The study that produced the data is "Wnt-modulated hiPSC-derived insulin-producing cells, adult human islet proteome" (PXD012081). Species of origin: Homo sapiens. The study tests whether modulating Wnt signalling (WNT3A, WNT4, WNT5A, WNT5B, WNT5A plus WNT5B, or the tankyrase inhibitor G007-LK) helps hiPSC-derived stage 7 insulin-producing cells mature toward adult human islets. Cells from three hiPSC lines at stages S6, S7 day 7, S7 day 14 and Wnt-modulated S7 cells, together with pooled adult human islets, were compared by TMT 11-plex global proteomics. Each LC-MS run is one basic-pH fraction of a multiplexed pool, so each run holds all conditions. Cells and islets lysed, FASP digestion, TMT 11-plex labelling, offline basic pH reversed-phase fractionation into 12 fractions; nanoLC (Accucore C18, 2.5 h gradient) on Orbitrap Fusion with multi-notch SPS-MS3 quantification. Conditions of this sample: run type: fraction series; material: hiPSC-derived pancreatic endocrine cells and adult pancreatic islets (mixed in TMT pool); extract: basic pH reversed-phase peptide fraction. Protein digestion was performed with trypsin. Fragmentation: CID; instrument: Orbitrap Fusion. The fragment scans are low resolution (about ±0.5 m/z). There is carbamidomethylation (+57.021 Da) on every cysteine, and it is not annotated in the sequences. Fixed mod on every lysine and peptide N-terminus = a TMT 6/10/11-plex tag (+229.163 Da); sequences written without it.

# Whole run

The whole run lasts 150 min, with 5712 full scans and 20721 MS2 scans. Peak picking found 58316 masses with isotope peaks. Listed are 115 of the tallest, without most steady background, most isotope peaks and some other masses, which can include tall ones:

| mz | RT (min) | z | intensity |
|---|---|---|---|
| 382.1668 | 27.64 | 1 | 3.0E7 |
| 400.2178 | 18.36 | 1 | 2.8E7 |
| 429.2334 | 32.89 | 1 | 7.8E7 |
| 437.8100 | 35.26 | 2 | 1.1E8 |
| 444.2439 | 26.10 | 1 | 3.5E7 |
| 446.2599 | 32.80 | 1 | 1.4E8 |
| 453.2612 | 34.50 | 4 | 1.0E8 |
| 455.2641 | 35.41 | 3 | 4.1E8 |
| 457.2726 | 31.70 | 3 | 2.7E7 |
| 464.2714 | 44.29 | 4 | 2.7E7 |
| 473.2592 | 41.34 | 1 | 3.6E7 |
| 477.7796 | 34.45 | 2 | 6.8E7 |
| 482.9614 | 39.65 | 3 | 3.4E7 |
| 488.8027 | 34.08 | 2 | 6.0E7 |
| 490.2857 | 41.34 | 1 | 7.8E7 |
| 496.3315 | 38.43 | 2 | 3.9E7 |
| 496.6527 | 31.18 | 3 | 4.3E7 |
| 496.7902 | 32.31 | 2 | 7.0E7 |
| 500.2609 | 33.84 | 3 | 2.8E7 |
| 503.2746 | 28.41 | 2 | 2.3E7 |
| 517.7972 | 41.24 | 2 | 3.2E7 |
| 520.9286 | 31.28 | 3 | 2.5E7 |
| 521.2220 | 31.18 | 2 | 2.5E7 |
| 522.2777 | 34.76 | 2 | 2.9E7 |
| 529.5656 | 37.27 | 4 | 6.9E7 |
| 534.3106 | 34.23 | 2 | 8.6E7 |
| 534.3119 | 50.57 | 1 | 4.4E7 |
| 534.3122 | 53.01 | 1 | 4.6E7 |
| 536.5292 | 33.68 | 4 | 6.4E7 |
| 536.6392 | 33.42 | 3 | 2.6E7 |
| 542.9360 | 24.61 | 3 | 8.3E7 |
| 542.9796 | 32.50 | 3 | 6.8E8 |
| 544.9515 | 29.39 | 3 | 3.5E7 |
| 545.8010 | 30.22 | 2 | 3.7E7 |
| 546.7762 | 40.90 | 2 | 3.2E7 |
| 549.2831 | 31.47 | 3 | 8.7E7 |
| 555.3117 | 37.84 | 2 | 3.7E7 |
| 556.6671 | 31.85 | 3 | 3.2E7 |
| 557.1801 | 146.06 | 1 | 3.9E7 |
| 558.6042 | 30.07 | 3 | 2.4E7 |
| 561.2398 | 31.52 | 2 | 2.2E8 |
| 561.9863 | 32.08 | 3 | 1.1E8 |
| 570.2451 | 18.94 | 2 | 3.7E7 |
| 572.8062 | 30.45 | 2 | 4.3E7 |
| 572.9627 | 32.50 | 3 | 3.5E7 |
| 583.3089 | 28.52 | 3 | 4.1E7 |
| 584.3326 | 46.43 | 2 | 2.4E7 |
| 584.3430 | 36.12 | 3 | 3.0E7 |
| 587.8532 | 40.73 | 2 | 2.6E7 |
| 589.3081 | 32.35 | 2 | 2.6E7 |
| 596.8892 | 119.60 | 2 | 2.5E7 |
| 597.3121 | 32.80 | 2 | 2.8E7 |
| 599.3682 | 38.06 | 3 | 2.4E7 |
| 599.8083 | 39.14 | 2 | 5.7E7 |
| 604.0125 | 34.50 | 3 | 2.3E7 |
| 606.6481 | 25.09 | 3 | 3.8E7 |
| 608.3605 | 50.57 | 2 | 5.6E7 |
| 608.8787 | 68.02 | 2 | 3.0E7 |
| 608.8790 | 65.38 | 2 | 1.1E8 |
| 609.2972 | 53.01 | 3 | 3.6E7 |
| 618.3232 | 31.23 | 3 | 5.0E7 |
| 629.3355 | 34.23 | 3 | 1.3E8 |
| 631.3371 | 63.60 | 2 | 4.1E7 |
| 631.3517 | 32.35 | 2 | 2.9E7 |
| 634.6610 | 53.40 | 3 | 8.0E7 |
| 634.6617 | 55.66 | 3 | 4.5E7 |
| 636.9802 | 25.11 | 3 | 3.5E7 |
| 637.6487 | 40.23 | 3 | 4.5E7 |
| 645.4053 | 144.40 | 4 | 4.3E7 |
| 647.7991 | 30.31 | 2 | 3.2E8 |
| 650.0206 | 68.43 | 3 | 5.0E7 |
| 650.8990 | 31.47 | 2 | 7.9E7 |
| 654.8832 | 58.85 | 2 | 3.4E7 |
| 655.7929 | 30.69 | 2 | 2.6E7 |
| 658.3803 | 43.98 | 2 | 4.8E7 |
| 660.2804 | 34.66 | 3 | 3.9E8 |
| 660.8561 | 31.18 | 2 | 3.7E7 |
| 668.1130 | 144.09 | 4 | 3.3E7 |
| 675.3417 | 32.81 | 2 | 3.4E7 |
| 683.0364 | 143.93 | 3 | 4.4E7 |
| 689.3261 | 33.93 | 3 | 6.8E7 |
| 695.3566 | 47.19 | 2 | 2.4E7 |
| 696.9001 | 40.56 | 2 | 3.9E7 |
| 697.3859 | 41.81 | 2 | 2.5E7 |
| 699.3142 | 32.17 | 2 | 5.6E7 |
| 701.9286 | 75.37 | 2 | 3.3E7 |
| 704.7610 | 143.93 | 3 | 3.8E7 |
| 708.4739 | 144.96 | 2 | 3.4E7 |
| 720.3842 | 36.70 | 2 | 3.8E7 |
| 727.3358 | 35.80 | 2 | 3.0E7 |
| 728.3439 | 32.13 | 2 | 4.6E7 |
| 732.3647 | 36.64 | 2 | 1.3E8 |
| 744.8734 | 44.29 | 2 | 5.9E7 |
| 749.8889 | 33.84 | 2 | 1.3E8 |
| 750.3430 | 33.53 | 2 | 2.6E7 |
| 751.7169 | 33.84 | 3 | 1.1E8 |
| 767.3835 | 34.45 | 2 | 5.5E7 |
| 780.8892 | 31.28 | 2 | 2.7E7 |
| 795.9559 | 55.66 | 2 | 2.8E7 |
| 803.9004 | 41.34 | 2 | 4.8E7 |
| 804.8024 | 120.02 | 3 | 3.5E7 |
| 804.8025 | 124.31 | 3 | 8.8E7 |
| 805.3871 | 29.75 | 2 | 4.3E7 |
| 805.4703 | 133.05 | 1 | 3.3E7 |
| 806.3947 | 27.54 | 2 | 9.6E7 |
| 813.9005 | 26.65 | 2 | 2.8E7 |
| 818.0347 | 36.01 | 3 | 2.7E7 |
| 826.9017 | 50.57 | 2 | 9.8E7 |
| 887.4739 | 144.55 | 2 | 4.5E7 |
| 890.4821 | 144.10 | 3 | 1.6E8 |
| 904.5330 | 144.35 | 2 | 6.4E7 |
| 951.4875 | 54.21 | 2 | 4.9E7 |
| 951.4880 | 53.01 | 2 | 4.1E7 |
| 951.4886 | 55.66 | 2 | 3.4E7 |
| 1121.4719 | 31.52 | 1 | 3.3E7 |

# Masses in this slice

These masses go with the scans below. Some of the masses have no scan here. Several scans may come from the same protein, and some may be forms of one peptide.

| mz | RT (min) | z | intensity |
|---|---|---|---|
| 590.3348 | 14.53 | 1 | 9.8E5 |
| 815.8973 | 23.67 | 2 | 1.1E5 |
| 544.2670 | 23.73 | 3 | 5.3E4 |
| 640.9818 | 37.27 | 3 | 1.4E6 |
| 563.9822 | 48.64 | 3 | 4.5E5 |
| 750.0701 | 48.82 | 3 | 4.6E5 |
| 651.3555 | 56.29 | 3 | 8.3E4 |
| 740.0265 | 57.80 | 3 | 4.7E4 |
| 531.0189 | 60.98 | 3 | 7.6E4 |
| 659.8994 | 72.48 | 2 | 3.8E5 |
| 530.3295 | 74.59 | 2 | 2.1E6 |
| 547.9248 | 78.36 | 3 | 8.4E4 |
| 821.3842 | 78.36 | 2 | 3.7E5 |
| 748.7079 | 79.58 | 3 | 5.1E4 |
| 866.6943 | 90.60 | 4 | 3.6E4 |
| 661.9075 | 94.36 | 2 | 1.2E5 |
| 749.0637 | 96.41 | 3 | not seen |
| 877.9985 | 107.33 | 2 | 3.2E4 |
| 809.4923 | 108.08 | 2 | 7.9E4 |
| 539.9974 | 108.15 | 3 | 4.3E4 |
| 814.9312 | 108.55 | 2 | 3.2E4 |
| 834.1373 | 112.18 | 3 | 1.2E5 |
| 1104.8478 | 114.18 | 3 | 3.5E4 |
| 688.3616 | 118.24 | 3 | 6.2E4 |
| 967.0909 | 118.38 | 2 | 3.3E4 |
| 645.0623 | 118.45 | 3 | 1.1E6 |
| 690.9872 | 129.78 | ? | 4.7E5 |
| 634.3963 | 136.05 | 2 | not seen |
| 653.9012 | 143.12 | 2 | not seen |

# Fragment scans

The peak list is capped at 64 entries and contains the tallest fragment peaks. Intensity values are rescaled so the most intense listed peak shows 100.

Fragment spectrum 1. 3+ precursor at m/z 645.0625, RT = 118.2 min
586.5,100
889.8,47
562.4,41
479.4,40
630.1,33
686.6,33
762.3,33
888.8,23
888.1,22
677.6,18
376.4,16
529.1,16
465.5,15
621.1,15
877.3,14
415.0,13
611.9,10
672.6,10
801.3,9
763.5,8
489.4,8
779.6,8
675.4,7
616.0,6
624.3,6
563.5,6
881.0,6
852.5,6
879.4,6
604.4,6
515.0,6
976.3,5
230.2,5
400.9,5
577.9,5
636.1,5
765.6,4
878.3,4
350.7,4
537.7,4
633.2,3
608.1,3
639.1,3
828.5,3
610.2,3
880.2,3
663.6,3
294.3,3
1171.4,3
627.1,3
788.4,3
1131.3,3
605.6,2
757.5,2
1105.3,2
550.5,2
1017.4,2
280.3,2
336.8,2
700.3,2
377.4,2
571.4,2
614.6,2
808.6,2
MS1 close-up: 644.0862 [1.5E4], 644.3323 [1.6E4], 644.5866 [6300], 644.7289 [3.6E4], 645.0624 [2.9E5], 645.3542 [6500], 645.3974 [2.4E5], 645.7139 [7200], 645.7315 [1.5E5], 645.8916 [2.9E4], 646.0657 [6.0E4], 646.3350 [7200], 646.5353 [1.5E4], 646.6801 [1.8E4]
Assignments:
m/z 294.3: b1^2
m/z 376.4: y1
m/z 377.4: y1 13C
m/z 415.0: b3^2
m/z 479.4: b4^2
m/z 529.1: b5^2
m/z 562.4: y2
m/z 563.5: y2 13C
m/z 586.5: b6^2
m/z 621.1: b7-H2O^2
m/z 630.1: b7^2
m/z 672.6: a2
m/z 675.4: y3
m/z 677.6: b8-H2O^2
m/z 686.6: b8^2
m/z 762.3: y4
m/z 763.5: y4 13C
m/z 779.6: b9^2
m/z 828.5: b3
m/z 877.3: y5
m/z 878.3: y5 13C
Hits:
1) KLQEVDSLWK	0.99

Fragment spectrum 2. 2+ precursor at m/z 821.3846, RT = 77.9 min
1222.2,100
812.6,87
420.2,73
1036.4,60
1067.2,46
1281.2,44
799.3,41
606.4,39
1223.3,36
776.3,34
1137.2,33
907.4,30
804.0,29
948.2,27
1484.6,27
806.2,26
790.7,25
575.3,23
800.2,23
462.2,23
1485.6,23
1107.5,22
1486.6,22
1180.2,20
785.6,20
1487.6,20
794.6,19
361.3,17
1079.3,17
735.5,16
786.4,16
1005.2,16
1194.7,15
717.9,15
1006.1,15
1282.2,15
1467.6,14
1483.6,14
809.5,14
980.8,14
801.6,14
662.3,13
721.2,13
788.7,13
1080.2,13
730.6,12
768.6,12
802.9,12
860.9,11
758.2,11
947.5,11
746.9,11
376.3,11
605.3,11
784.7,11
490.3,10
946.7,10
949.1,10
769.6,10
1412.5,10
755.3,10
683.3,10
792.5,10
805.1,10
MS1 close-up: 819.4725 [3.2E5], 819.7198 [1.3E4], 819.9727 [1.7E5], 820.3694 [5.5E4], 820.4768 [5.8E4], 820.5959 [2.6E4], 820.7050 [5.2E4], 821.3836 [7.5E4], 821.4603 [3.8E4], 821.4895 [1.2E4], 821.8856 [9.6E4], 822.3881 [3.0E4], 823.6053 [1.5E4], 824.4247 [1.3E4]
Assignments:
m/z 361.3: b1
m/z 420.2: y3
m/z 462.2: b2
m/z 575.3: b3
m/z 606.4: y5
m/z 662.3: b4
m/z 776.3: b5
m/z 812.6: precursor-H2O^2
m/z 907.4: b6
m/z 1036.4: b7
m/z 1067.2: y9
m/z 1107.5: b8
m/z 1467.6: b11
Hits:
1) MTISNMEADMNR	0.99

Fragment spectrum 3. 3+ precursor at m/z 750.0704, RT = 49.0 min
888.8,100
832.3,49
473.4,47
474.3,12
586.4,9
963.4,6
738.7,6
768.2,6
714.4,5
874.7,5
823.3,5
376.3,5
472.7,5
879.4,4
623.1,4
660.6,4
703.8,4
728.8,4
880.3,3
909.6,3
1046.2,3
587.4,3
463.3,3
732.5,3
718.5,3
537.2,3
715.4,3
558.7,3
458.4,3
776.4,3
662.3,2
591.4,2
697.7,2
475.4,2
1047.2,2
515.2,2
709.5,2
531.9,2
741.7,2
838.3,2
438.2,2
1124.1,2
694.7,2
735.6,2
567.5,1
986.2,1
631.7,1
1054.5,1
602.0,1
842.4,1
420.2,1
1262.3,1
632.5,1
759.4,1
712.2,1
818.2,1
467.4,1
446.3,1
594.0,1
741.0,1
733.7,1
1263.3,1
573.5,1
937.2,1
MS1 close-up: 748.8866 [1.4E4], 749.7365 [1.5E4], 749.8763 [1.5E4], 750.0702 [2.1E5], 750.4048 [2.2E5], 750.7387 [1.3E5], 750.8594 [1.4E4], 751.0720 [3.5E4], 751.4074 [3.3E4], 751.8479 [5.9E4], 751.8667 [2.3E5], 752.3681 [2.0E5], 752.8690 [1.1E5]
Assignments:
m/z 376.3: y1
m/z 473.4: y2
m/z 474.3: y2 13C
m/z 586.4: y3
m/z 587.4: y3 13C
m/z 660.6: b10^2
m/z 703.8: b11^2
m/z 714.4: y4
m/z 715.4: y4 13C
m/z 832.3: b5 or b13^2
m/z 888.8: b14^2
Hits:
1) HSQSYTLSEGSQQLPK	0.99

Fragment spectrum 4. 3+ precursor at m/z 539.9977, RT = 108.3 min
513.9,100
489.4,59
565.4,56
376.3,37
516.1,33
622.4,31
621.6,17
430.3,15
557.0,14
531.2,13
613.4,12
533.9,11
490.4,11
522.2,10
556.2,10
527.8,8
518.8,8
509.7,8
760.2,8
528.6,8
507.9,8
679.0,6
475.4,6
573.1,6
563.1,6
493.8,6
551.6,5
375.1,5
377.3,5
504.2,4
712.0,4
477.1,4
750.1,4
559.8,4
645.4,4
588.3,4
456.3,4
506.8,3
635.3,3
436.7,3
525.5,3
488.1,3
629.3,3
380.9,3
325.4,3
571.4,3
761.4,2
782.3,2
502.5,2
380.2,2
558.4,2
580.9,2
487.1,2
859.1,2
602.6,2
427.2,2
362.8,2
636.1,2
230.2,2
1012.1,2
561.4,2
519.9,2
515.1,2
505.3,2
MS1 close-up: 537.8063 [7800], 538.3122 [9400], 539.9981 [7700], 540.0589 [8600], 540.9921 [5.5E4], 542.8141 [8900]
Assignments:
m/z 376.3: y1
m/z 377.3: y1 13C
m/z 380.2: y5^2
m/z 427.2: b2-H2O
m/z 430.3: b6^2 or y6^2
m/z 489.4: y2
m/z 490.4: y2 13C
m/z 516.1: b3 or b8^2
m/z 533.9: precursor-H2O^3
m/z 556.2: b9-H2O^2
m/z 565.4: b9^2
m/z 571.4: y3-NH3
m/z 588.3: y3
m/z 621.6: b10^2 or y10-H2O^2
m/z 629.3: b4
m/z 645.4: y4
m/z 760.2: b5
m/z 761.4: b5 13C
Hits:
1) QSALMVNGVLK	0.99

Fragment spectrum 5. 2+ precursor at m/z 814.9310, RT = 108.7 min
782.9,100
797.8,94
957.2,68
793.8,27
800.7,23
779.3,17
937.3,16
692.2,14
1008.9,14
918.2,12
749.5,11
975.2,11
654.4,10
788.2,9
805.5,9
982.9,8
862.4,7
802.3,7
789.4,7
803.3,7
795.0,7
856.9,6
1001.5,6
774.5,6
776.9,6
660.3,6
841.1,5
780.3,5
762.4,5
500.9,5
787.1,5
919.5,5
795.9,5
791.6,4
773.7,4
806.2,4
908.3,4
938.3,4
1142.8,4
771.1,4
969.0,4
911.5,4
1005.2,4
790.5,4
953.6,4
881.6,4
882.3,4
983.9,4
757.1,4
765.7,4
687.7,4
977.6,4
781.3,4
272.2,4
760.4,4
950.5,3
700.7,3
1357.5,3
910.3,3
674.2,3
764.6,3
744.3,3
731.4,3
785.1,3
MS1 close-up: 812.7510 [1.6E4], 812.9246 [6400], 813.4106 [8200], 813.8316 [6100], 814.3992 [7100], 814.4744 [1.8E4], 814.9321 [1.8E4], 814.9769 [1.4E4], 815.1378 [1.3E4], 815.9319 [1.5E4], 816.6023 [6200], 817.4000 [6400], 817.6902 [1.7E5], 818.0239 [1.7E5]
Assignments: no assignments
Hits: unknown

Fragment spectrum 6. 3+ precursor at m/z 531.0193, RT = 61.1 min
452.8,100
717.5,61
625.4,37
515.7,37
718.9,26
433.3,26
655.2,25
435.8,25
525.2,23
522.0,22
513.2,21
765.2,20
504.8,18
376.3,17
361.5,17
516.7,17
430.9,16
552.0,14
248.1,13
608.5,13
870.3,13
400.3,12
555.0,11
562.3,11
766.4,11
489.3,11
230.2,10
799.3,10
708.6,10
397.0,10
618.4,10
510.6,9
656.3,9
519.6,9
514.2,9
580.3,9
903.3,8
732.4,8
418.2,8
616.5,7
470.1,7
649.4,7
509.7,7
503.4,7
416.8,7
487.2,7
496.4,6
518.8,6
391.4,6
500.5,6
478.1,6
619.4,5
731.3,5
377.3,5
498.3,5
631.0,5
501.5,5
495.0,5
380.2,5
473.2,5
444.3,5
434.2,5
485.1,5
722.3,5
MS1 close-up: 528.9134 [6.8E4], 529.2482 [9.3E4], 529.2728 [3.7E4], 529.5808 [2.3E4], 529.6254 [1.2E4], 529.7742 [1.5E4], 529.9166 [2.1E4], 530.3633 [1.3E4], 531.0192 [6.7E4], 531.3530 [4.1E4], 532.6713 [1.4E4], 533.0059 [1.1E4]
Assignments:
m/z 376.3: y1
m/z 377.3: y1 13C
m/z 416.8: y5^2
m/z 430.9: b4^2
m/z 489.3: y2
m/z 525.2: precursor-H2O^3
m/z 552.0: b6^2
m/z 608.5: b7^2
m/z 618.4: y3
m/z 631.0: y7^2
Hits:
1) TKATIELK	0.90

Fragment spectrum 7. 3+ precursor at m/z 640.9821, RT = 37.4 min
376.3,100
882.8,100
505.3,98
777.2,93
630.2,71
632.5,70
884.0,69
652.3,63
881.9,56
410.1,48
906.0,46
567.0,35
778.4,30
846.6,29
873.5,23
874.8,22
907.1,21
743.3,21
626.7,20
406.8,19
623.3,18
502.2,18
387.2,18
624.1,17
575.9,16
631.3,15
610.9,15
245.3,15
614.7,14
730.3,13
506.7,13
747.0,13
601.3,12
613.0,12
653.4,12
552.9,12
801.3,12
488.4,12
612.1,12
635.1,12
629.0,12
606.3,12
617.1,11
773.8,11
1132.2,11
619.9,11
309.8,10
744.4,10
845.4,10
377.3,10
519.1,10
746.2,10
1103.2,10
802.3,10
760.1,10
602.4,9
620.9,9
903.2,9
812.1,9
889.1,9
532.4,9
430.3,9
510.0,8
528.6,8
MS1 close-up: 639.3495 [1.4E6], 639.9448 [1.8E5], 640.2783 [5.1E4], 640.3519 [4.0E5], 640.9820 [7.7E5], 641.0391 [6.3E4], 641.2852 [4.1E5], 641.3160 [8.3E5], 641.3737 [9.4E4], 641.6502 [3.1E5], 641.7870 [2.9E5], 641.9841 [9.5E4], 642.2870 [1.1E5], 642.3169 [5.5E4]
Assignments:
m/z 245.3: y4^2
m/z 309.8: y5^2
m/z 410.1: y7^2
m/z 430.3: b2
m/z 510.0: y9^2
m/z 601.3: y5-NH3
m/z 630.2: b4
m/z 631.3: b4 13C
m/z 635.1: precursor-H2O^3
m/z 652.3: b10^2
m/z 743.3: b5
m/z 744.4: b5 13C
m/z 746.2: y13^2
m/z 845.4: b13^2
Hits:
1) AEAELCAEAEETRGR	0.99

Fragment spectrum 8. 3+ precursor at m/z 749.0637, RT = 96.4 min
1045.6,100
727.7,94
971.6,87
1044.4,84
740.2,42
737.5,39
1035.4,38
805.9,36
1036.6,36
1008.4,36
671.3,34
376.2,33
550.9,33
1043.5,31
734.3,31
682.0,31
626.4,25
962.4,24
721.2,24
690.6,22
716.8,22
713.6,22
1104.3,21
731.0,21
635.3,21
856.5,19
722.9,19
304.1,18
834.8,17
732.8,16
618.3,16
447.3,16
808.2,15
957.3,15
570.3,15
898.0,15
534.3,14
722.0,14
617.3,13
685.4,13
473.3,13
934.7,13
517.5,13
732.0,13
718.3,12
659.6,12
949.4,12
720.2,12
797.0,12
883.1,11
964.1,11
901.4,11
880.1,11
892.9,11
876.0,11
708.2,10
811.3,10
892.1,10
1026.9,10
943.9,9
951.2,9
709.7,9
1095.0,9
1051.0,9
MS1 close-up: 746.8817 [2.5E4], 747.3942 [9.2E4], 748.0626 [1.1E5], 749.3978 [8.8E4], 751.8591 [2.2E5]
Assignments:
m/z 304.1: y2
m/z 534.3: y4
m/z 635.3: y5 or b3
m/z 682.0: b7^2
m/z 685.4: y9^2
m/z 797.0: b9-H2O^2 or y11-H2O^2
m/z 805.9: y11^2 or b9^2
m/z 856.5: b10^2
m/z 971.6: b12^2
Hits:
1) FEELQKETFTTEER	0.99

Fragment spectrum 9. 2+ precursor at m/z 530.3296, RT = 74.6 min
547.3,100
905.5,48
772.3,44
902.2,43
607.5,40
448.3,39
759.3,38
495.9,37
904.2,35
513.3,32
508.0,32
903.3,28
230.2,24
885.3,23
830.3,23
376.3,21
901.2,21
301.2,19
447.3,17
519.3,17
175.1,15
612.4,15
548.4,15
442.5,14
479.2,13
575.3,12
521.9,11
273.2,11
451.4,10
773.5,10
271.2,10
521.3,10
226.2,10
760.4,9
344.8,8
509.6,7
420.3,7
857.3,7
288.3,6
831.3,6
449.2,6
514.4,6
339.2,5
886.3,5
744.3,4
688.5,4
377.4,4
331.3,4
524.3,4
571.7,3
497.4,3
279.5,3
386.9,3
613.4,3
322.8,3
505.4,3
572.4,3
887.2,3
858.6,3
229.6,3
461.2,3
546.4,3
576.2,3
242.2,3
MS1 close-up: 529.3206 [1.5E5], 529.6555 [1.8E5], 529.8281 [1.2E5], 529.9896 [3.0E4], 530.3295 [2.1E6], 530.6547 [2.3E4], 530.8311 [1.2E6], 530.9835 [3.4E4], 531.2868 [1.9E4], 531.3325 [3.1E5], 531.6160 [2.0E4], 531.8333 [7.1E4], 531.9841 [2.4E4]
Assignments:
m/z 175.1: y1
m/z 271.2: y2-NH3
m/z 273.2: a1
m/z 288.3: y2
m/z 301.2: b1
m/z 420.3: a2
m/z 448.3: b2
m/z 449.2: b2 13C
m/z 513.3: y4
m/z 514.4: y4 13C
m/z 519.3: a3
m/z 521.3: precursor-H2O^2
m/z 547.3: b3
m/z 548.4: b3 13C
m/z 612.4: y5
m/z 613.4: y5 13C
m/z 759.3: y6
m/z 760.4: y6 13C
m/z 772.3: b5
m/z 773.5: b5 13C
Hits:
1) AFVPQLR	0.95

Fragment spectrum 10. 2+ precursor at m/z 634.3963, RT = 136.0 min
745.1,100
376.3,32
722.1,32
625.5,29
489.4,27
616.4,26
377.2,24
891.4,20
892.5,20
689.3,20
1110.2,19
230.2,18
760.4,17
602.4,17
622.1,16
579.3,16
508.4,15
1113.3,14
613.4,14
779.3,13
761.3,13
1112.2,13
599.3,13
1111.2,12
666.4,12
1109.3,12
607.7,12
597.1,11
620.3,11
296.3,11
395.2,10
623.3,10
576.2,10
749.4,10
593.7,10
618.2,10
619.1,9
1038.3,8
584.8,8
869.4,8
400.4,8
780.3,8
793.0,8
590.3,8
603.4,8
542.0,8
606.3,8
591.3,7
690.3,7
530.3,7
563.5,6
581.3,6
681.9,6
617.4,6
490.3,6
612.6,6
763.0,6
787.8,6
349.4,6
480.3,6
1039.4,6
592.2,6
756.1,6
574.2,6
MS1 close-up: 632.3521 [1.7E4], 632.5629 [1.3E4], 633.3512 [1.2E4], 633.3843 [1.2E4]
Assignments:
m/z 349.4: a1
m/z 376.3: y1
m/z 480.3: a2
m/z 489.4: y2
m/z 508.4: b2
m/z 579.3: b3
m/z 602.4: y3
m/z 603.4: y3 13C
m/z 625.5: precursor-H2O^2
m/z 666.4: b4
m/z 689.3: y4
m/z 690.3: y4 13C
m/z 760.4: y5
m/z 779.3: b5
m/z 780.3: b5 13C
m/z 891.4: y6
Hits:
1) FMASILK	0.99

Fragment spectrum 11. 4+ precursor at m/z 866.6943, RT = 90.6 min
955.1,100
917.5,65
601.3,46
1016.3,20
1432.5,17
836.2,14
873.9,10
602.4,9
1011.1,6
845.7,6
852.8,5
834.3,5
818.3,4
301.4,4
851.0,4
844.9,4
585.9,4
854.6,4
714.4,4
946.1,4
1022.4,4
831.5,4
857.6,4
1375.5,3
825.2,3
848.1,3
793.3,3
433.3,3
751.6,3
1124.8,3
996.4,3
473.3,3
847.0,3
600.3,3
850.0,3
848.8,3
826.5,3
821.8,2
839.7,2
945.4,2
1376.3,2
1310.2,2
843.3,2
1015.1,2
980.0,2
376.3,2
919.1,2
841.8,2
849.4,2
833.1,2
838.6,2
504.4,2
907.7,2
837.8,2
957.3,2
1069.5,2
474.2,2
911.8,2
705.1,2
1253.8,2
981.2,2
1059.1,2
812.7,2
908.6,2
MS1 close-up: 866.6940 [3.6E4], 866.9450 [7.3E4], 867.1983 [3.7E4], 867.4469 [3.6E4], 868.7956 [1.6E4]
Assignments:
m/z 433.3: y2
m/z 601.3: y4
m/z 602.4: y4 13C
m/z 714.4: y5
m/z 818.3: b14^2
m/z 836.2: b23^3
m/z 847.0: b15^2
m/z 873.9: b24^3
m/z 917.5: b25^3
m/z 955.1: b26^3
m/z 996.4: b18^2
m/z 1016.3: b19-H2O^2 or b19-NH3^2
m/z 1310.2: b24^2
m/z 1375.5: b25^2
m/z 1432.5: b26^2
Hits:
1) GRGGPPGQFHDNAN(deam)GGQNGTVQEIMIPAGK	0.75
2) GRGGPPGQFHDN(deam)ANGGQNGTVQEIMIPAGK	0.10
3) GRGGPPGQ(deam)FHDNANGGQNGTVQEIMIPAGK	0.05
The fragments leave the site open.

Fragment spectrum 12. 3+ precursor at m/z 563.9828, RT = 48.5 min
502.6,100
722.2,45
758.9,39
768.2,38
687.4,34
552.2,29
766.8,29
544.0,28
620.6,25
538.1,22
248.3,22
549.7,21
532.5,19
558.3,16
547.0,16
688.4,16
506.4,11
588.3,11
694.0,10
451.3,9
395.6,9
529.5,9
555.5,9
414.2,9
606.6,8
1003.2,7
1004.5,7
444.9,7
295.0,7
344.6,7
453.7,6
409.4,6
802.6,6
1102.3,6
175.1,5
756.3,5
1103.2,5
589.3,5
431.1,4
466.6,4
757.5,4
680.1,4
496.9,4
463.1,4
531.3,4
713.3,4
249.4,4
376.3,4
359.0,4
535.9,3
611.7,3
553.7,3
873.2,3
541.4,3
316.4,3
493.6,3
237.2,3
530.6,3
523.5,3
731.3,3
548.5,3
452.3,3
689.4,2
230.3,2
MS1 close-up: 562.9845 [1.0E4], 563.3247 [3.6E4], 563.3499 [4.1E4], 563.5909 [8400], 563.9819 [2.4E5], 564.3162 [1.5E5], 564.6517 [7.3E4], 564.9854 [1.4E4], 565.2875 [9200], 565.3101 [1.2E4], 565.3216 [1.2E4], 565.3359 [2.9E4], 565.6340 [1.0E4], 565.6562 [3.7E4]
Assignments:
m/z 175.1: y1
m/z 395.6: y7^2
m/z 451.3: b6^2
m/z 502.6: y9^2
m/z 552.2: y10^2
m/z 558.3: precursor-H2O^3
m/z 588.3: b3
m/z 589.3: b3 13C
m/z 687.4: b4 or y12^2
Hits:
1) SRDVVDEVSVSLR	0.35
2) NDVSENNRKR	0.20
The fragments do not clearly separate these candidates.

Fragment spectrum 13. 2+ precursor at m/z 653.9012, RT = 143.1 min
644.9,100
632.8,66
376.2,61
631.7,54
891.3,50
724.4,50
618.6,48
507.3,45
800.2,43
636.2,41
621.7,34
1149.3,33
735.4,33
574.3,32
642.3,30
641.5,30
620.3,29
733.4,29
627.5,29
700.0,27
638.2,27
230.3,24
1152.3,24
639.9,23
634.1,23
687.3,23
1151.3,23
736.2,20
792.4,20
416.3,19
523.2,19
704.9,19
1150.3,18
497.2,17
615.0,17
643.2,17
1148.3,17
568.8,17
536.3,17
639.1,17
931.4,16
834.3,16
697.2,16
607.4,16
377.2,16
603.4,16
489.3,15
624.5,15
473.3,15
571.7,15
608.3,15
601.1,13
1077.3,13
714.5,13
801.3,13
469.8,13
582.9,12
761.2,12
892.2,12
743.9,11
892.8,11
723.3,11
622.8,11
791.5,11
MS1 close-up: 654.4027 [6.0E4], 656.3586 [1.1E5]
Assignments:
m/z 376.2: y1
m/z 377.2: y1 13C
m/z 416.3: b1
m/z 473.3: b2
m/z 489.3: y2-H2O
m/z 507.3: y2
m/z 574.3: b3
m/z 620.3: y3
m/z 644.9: precursor-H2O^2
m/z 687.3: b4
m/z 733.4: y4
m/z 800.2: b5
m/z 801.3: b5 13C
m/z 834.3: y5
m/z 891.3: y6
m/z 892.2: y6 13C
m/z 931.4: b6
Hits:
1) WGTLLMK	0.99

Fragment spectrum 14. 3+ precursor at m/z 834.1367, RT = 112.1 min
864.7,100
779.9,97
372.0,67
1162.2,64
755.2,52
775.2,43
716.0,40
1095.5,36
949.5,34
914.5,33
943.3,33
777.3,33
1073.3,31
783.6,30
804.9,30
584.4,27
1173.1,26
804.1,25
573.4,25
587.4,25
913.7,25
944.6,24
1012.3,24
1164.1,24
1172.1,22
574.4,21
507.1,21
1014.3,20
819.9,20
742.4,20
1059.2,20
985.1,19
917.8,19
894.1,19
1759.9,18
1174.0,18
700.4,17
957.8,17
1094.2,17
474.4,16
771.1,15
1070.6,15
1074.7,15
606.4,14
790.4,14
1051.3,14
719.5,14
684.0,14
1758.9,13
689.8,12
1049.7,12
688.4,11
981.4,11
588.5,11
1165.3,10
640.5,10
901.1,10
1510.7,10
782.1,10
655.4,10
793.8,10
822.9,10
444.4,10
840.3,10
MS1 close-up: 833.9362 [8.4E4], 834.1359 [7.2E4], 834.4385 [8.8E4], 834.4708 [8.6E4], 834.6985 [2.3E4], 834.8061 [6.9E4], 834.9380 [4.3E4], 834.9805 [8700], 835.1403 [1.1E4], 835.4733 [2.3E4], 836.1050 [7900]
Assignments:
m/z 372.0: y4^2
m/z 474.4: b2
m/z 587.4: b3
m/z 588.5: b3 13C
m/z 700.4: b4
m/z 716.0: b11^2
m/z 742.4: y4
m/z 779.9: y12^2
m/z 822.9: b13^2
m/z 901.1: y14^2
m/z 943.3: b6
m/z 957.8: y15^2
m/z 1014.3: y16^2
m/z 1049.7: b15-H2O^2
m/z 1164.1: b17^2
m/z 1758.9: b14
Hits:
1) MILIQDGSQNTNVDKPLR	0.90

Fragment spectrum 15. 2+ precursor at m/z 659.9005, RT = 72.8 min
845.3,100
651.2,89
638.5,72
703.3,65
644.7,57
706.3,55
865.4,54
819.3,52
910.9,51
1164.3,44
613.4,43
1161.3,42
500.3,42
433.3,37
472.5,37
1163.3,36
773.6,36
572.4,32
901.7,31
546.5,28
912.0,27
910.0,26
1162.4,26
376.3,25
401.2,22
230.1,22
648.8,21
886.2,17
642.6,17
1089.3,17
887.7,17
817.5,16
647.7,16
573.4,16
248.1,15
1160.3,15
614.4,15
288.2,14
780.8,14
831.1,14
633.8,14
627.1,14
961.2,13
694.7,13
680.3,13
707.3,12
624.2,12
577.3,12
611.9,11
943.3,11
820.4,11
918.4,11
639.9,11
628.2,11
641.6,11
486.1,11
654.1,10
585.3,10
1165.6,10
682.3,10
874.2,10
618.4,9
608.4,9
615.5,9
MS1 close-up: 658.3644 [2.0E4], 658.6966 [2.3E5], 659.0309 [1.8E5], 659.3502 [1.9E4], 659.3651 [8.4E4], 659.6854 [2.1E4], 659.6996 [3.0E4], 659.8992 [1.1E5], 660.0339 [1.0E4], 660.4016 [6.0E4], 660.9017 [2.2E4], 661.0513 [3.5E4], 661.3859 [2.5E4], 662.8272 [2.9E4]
Assignments:
m/z 376.3: y1
m/z 401.2: b2
m/z 433.3: y2
m/z 500.3: b3
m/z 613.4: b4
m/z 614.4: b4 13C
m/z 651.2: precursor-H2O^2
m/z 706.3: y4
m/z 707.3: y4 13C
m/z 819.3: y5
m/z 820.4: y5 13C
Hits:
1) GNVICLGK	0.99

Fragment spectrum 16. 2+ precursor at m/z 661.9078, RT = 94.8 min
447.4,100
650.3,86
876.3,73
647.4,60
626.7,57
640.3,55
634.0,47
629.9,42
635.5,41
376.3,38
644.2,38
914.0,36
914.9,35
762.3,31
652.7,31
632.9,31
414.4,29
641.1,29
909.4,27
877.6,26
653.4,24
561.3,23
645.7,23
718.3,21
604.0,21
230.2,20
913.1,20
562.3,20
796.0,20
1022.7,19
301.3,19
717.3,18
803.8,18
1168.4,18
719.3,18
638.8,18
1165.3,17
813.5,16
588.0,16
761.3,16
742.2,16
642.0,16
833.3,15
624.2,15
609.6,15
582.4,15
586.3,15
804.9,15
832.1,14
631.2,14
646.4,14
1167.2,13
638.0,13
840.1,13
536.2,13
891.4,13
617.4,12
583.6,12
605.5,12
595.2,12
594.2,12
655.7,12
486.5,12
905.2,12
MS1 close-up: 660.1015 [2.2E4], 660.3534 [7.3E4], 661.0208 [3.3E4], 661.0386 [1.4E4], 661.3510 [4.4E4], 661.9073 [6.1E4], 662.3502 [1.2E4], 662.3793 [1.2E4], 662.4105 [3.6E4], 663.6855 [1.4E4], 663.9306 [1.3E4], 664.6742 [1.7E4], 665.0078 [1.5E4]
Assignments:
m/z 301.3: b1
m/z 376.3: y1
m/z 414.4: b2
m/z 447.4: y2
m/z 561.3: b3
m/z 652.7: precursor-H2O^2
m/z 761.3: b5
m/z 762.3: y5
m/z 876.3: b6
m/z 909.4: y6
m/z 1022.7: y7
Hits:
1) AIFTVDAK	0.98

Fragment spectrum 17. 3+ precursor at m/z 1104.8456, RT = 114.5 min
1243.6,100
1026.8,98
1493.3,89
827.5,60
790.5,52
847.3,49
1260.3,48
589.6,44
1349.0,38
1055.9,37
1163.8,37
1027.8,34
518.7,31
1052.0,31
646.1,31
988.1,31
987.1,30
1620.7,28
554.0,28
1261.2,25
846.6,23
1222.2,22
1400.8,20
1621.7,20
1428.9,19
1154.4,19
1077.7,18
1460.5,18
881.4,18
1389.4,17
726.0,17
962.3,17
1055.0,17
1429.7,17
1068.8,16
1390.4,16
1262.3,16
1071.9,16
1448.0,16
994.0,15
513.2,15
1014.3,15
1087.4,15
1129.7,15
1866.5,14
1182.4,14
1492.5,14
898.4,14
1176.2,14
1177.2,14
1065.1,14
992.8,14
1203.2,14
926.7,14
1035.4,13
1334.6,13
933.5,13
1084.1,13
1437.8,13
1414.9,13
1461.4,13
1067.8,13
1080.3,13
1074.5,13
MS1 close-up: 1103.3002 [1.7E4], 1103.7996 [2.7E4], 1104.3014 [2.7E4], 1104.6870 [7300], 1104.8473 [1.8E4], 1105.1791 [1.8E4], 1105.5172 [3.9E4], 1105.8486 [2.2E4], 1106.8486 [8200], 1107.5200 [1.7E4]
Assignments:
m/z 513.2: b3
m/z 518.7: b7^2
m/z 554.0: b8^2
m/z 589.6: b9^2
m/z 646.1: b10^2
m/z 726.0: b11^2
m/z 790.5: b12^2
m/z 827.5: y7
m/z 847.3: b13^2
m/z 881.4: b6-NH3
m/z 898.4: b6
m/z 926.7: b14^2
m/z 962.3: b15^2
m/z 987.1: y8
m/z 1026.8: b16^2
m/z 1035.4: b7
m/z 1055.9: b17^2
m/z 1068.8: y18^2
m/z 1163.8: b19^2
m/z 1203.2: y10
m/z 1243.6: b20^2
m/z 1260.3: y11
m/z 1261.2: y11 13C
m/z 1349.0: b22^2
m/z 1389.4: y12
m/z 1390.4: y12 13C
m/z 1400.8: y24^2
m/z 1428.9: b23^2
m/z 1448.0: y25-H2O^2
m/z 1460.5: y13
m/z 1461.4: y13 13C
m/z 1492.5: b24^2
m/z 1620.7: y14
m/z 1621.7: y14 13C
Hits:
1) AVLPCQHAALCELCAEGSECPICQPGR	0.99

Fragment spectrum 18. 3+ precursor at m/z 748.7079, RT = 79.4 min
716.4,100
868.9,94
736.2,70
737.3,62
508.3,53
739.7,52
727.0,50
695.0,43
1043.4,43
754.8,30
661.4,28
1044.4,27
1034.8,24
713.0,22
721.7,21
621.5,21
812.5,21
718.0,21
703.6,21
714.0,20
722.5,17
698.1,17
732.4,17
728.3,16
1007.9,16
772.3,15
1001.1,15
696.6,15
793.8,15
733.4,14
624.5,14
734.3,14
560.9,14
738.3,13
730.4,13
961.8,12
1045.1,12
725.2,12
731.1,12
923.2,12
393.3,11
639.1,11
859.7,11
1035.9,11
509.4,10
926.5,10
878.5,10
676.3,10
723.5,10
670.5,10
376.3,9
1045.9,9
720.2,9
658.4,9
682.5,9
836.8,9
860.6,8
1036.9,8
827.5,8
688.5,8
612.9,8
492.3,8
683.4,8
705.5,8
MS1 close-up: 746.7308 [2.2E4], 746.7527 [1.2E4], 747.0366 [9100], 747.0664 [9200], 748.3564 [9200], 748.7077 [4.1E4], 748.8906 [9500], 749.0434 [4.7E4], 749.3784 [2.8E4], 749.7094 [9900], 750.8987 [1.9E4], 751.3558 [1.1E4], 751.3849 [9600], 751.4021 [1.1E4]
Assignments:
m/z 393.3: b1
m/z 492.3: b2
m/z 508.3: y3
m/z 509.4: y3 13C
m/z 661.4: b7^2
m/z 698.1: y9^2
m/z 736.2: b4
m/z 754.8: y10^2 or b9^2
m/z 812.5: y11^2
m/z 868.9: b11^2
m/z 926.5: y13^2
Hits:
1) YVEN(deam)NKNADNDWFR	0.85
2) YVENNKN(deam)ADNDWFR	0.05
3) YVENN(deam)KNADNDWFR	0.05
The fragments leave the site open.

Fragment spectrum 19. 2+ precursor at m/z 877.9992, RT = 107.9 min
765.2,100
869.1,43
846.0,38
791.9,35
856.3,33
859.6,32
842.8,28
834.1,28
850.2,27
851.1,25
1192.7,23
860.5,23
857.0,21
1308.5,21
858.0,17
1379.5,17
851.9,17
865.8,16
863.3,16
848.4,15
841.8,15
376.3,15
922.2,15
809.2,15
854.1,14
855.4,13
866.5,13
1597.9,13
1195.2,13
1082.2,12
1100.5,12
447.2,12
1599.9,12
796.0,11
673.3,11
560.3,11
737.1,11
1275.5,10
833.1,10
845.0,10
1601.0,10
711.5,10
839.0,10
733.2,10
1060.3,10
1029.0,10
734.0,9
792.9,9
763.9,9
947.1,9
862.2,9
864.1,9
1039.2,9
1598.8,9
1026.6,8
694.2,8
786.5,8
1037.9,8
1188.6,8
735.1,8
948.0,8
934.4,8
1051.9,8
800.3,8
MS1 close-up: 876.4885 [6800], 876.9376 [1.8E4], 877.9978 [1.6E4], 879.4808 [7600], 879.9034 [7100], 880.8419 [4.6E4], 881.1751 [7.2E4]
Assignments:
m/z 447.2: y2
m/z 560.3: y3
m/z 673.3: y4
m/z 809.2: b5
m/z 869.1: precursor-H2O^2
m/z 922.2: b6
m/z 1188.6: y8
m/z 1275.5: y9
m/z 1308.5: b9
m/z 1379.5: b10
Hits:
1) SYSQNLCLLAK	0.99

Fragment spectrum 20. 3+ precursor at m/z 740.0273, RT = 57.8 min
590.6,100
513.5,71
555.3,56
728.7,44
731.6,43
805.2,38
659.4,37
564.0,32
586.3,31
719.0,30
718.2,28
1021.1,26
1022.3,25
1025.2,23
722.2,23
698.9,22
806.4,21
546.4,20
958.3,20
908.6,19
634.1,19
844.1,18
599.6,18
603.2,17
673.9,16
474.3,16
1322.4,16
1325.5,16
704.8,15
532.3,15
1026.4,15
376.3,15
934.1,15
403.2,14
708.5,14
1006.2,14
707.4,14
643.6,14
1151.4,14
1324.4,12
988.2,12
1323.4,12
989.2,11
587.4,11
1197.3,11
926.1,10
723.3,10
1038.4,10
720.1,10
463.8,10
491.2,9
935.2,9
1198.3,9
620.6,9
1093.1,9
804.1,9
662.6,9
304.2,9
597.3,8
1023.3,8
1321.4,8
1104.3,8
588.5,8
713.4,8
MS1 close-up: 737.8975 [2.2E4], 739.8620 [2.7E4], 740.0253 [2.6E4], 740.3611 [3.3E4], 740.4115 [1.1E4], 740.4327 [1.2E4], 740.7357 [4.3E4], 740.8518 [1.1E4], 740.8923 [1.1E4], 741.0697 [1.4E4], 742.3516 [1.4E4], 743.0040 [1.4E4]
Assignments:
m/z 304.2: y2
m/z 403.2: y3 or y7^2
m/z 532.3: y4
m/z 564.0: b8^2
m/z 586.3: b3
m/z 587.4: b3 13C
m/z 590.6: b9-H2O^2
m/z 597.3: y11^2
m/z 599.6: b9^2
m/z 603.2: y5
m/z 707.4: b11^2
m/z 718.2: y6
m/z 805.2: y7
m/z 844.1: b14^2
m/z 908.6: b15^2
m/z 934.1: y8
m/z 935.2: y8 13C
m/z 1021.1: y9
m/z 1025.2: b7
m/z 1026.4: b7 13C
Hits:
1) ENLPENVTASESDAEVER	0.99

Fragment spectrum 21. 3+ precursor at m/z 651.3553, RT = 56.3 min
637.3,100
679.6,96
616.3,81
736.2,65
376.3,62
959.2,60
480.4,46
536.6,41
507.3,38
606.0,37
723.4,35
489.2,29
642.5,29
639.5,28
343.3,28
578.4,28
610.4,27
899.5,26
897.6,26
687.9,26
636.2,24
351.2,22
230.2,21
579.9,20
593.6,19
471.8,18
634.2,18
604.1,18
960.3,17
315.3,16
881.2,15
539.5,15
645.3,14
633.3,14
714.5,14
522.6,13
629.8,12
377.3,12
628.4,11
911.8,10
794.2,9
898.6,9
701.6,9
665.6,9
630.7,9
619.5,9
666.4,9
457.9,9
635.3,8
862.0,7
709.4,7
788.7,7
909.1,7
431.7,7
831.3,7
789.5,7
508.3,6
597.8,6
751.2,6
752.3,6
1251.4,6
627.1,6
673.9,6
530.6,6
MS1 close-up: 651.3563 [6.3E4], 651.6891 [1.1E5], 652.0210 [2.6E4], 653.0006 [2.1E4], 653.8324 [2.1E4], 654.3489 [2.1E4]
Assignments:
m/z 315.3: a1
m/z 343.3: b1
m/z 351.2: b4^2
m/z 376.3: y1
m/z 377.3: y1 13C
m/z 471.8: b7^2
m/z 507.3: y2
m/z 508.3: y2 13C
m/z 536.6: b8^2
m/z 578.4: y3
m/z 579.9: b9^2
m/z 628.4: b10-H2O^2
m/z 637.3: b10^2
m/z 645.3: precursor-H2O^3
m/z 679.6: y4
m/z 687.9: b11^2
m/z 714.5: b12-H2O^2
m/z 723.4: b12^2
Hits:
1) LRSDAGLESDTAMK	0.99

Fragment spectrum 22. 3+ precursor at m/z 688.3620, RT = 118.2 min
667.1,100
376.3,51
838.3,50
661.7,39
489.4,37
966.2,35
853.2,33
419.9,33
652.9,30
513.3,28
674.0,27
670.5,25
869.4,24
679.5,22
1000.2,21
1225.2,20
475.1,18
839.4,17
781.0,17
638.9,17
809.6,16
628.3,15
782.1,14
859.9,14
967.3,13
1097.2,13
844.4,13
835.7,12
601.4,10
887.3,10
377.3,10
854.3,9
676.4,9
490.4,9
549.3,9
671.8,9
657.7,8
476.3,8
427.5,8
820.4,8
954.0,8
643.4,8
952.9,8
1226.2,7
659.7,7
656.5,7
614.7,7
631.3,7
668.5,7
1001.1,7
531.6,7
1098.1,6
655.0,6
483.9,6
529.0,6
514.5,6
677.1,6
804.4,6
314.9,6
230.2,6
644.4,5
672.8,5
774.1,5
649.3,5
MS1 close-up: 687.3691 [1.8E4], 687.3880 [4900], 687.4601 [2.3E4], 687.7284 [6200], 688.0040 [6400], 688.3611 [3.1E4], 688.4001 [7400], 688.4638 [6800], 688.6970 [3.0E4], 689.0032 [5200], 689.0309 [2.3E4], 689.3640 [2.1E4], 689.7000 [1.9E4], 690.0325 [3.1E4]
Assignments:
m/z 376.3: y1
m/z 377.3: y1 13C
m/z 419.9: y5^2
m/z 513.3: y2
m/z 514.5: y2 13C
m/z 549.3: y7^2 or b7^2
m/z 628.3: y3
m/z 652.9: b9-H2O^2 or b3
m/z 661.7: b9^2
m/z 820.4: y5-H2O
m/z 838.3: y5
m/z 839.4: y5 13C
m/z 844.4: b12^2
m/z 853.2: b5
m/z 854.3: b5 13C
m/z 966.2: b6 or y6
m/z 1097.2: b7 or y7
m/z 1225.2: b8
m/z 1226.2: b8 13C
Hits:
1) YMEEAIMQPLDHK	0.99

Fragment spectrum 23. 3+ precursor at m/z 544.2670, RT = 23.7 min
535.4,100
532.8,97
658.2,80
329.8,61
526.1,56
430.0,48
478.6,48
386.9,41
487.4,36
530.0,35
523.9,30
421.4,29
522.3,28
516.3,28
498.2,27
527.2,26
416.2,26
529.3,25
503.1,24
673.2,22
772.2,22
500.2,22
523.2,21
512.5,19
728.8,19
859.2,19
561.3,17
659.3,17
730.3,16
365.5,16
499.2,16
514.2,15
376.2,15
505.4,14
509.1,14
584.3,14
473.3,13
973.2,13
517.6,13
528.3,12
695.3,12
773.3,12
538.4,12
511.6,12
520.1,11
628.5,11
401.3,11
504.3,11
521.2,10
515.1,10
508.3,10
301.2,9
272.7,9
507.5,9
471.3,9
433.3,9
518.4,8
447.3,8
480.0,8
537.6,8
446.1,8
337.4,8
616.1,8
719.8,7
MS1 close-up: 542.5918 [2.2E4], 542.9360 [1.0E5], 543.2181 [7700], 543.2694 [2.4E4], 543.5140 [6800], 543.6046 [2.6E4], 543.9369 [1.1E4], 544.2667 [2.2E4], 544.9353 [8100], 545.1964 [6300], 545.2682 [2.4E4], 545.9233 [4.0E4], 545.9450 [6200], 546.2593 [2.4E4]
Assignments:
m/z 329.8: y6^2
m/z 337.4: b4^2
m/z 386.9: y7^2
m/z 416.2: b2
m/z 430.0: b6^2
m/z 446.1: y4
m/z 480.0: y9^2
m/z 487.4: b7^2
m/z 516.3: a3
m/z 526.1: b3-H2O
m/z 527.2: b3-H2O 13C
m/z 535.4: b8^2 or y10-H2O^2
m/z 538.4: precursor-H2O^3
m/z 561.3: y5
m/z 658.2: y6
m/z 659.3: y6 13C
m/z 673.2: b4
m/z 719.8: b12-H2O^2
m/z 728.8: b12^2
m/z 730.3: b5
m/z 772.2: y7
m/z 773.3: y7 13C
Hits:
1) SVQEGENPDDGVR	0.99

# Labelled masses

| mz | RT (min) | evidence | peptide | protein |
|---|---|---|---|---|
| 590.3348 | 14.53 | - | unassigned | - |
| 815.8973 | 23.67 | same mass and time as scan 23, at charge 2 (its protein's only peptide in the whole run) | SVQEGENPDDGVR | RBM34 (rests on one peptide) |
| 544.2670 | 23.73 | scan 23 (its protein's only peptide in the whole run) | SVQEGENPDDGVR | RBM34 (rests on one peptide) |
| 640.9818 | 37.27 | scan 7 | AEAELCAEAEETRGR | MYH14 |
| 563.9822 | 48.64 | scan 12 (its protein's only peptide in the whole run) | SRDVVDEVSVSLR (only a guess) | RHOBTB1, if the peptide is right (rests on one peptide) |
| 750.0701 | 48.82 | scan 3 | HSQSYTLSEGSQQLPK | ANXA13 |
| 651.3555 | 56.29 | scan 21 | LRSDAGLESDTAMK | DDX21 |
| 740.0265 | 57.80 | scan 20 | ENLPENVTASESDAEVER | NLRP2 |
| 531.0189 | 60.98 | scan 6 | TKATIELK | SMARCA4 |
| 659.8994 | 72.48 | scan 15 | GNVICLGK | NLRP2 |
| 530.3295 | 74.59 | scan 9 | AFVPQLR | SMARCA4 |
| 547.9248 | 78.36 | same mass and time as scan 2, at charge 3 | MTISNMEADMNR | KIF21A |
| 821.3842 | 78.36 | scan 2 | MTISNMEADMNR | KIF21A |
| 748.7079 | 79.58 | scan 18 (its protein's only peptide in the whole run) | YVEN(deam)NKNADNDWFR (site uncertain) | UFC1 (rests on one peptide) |
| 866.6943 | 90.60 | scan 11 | GRGGPPGQFHDNAN(deam)GGQNGTVQEIMIPAGK (site uncertain) | KHSRP |
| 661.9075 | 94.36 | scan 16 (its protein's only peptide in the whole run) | AIFTVDAK | PASK (rests on one peptide) |
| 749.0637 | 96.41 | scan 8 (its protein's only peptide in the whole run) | FEELQKETFTTEER | DHTKD1 (rests on one peptide) |
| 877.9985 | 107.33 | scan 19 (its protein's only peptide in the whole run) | SYSQNLCLLAK | KAT5 (rests on one peptide) |
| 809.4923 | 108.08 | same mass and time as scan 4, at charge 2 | QSALMVNGVLK | SMARCA4 |
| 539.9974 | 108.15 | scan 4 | QSALMVNGVLK | SMARCA4 |
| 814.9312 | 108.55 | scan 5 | unassigned | - |
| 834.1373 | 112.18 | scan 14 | MILIQDGSQNTNVDKPLR | KHSRP |
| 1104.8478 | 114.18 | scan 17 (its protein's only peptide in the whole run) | AVLPCQHAALCELCAEGSECPICQPGR | UNK (rests on one peptide) |
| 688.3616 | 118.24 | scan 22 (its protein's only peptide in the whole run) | YMEEAIMQPLDHK | PTS (rests on one peptide) |
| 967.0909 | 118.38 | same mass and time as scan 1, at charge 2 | KLQEVDSLWK | NOP58 |
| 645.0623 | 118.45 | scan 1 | KLQEVDSLWK | NOP58 |
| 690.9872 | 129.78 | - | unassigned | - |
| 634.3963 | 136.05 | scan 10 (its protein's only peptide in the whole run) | FMASILK | DENND4A (or a close relative) (rests on one peptide) |
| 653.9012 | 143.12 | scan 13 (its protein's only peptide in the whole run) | WGTLLMK | ANO10 (rests on one peptide) |

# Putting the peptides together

- Scans 4, 6 and 9: 3 peptides of SWI/SNF-related matrix-associated actin-dependent regulator of chromatin subfamily A member 4 (SMARCA4, P51532). These scans cover residues 398-405, 745-755 and 843-849 of its 1647 residues.
- Scans 11 and 14: 2 peptides of Far upstream element-binding protein 2 (KHSRP, Q92945). These scans cover residues 215-244 and 267-284 of its 711 residues.
- Scans 15 and 20: 2 peptides of NACHT, LRR and PYD domains-containing protein 2 (NLRP2, Q9NX02). These scans cover residues 139-146 and 660-677 of its 1062 residues.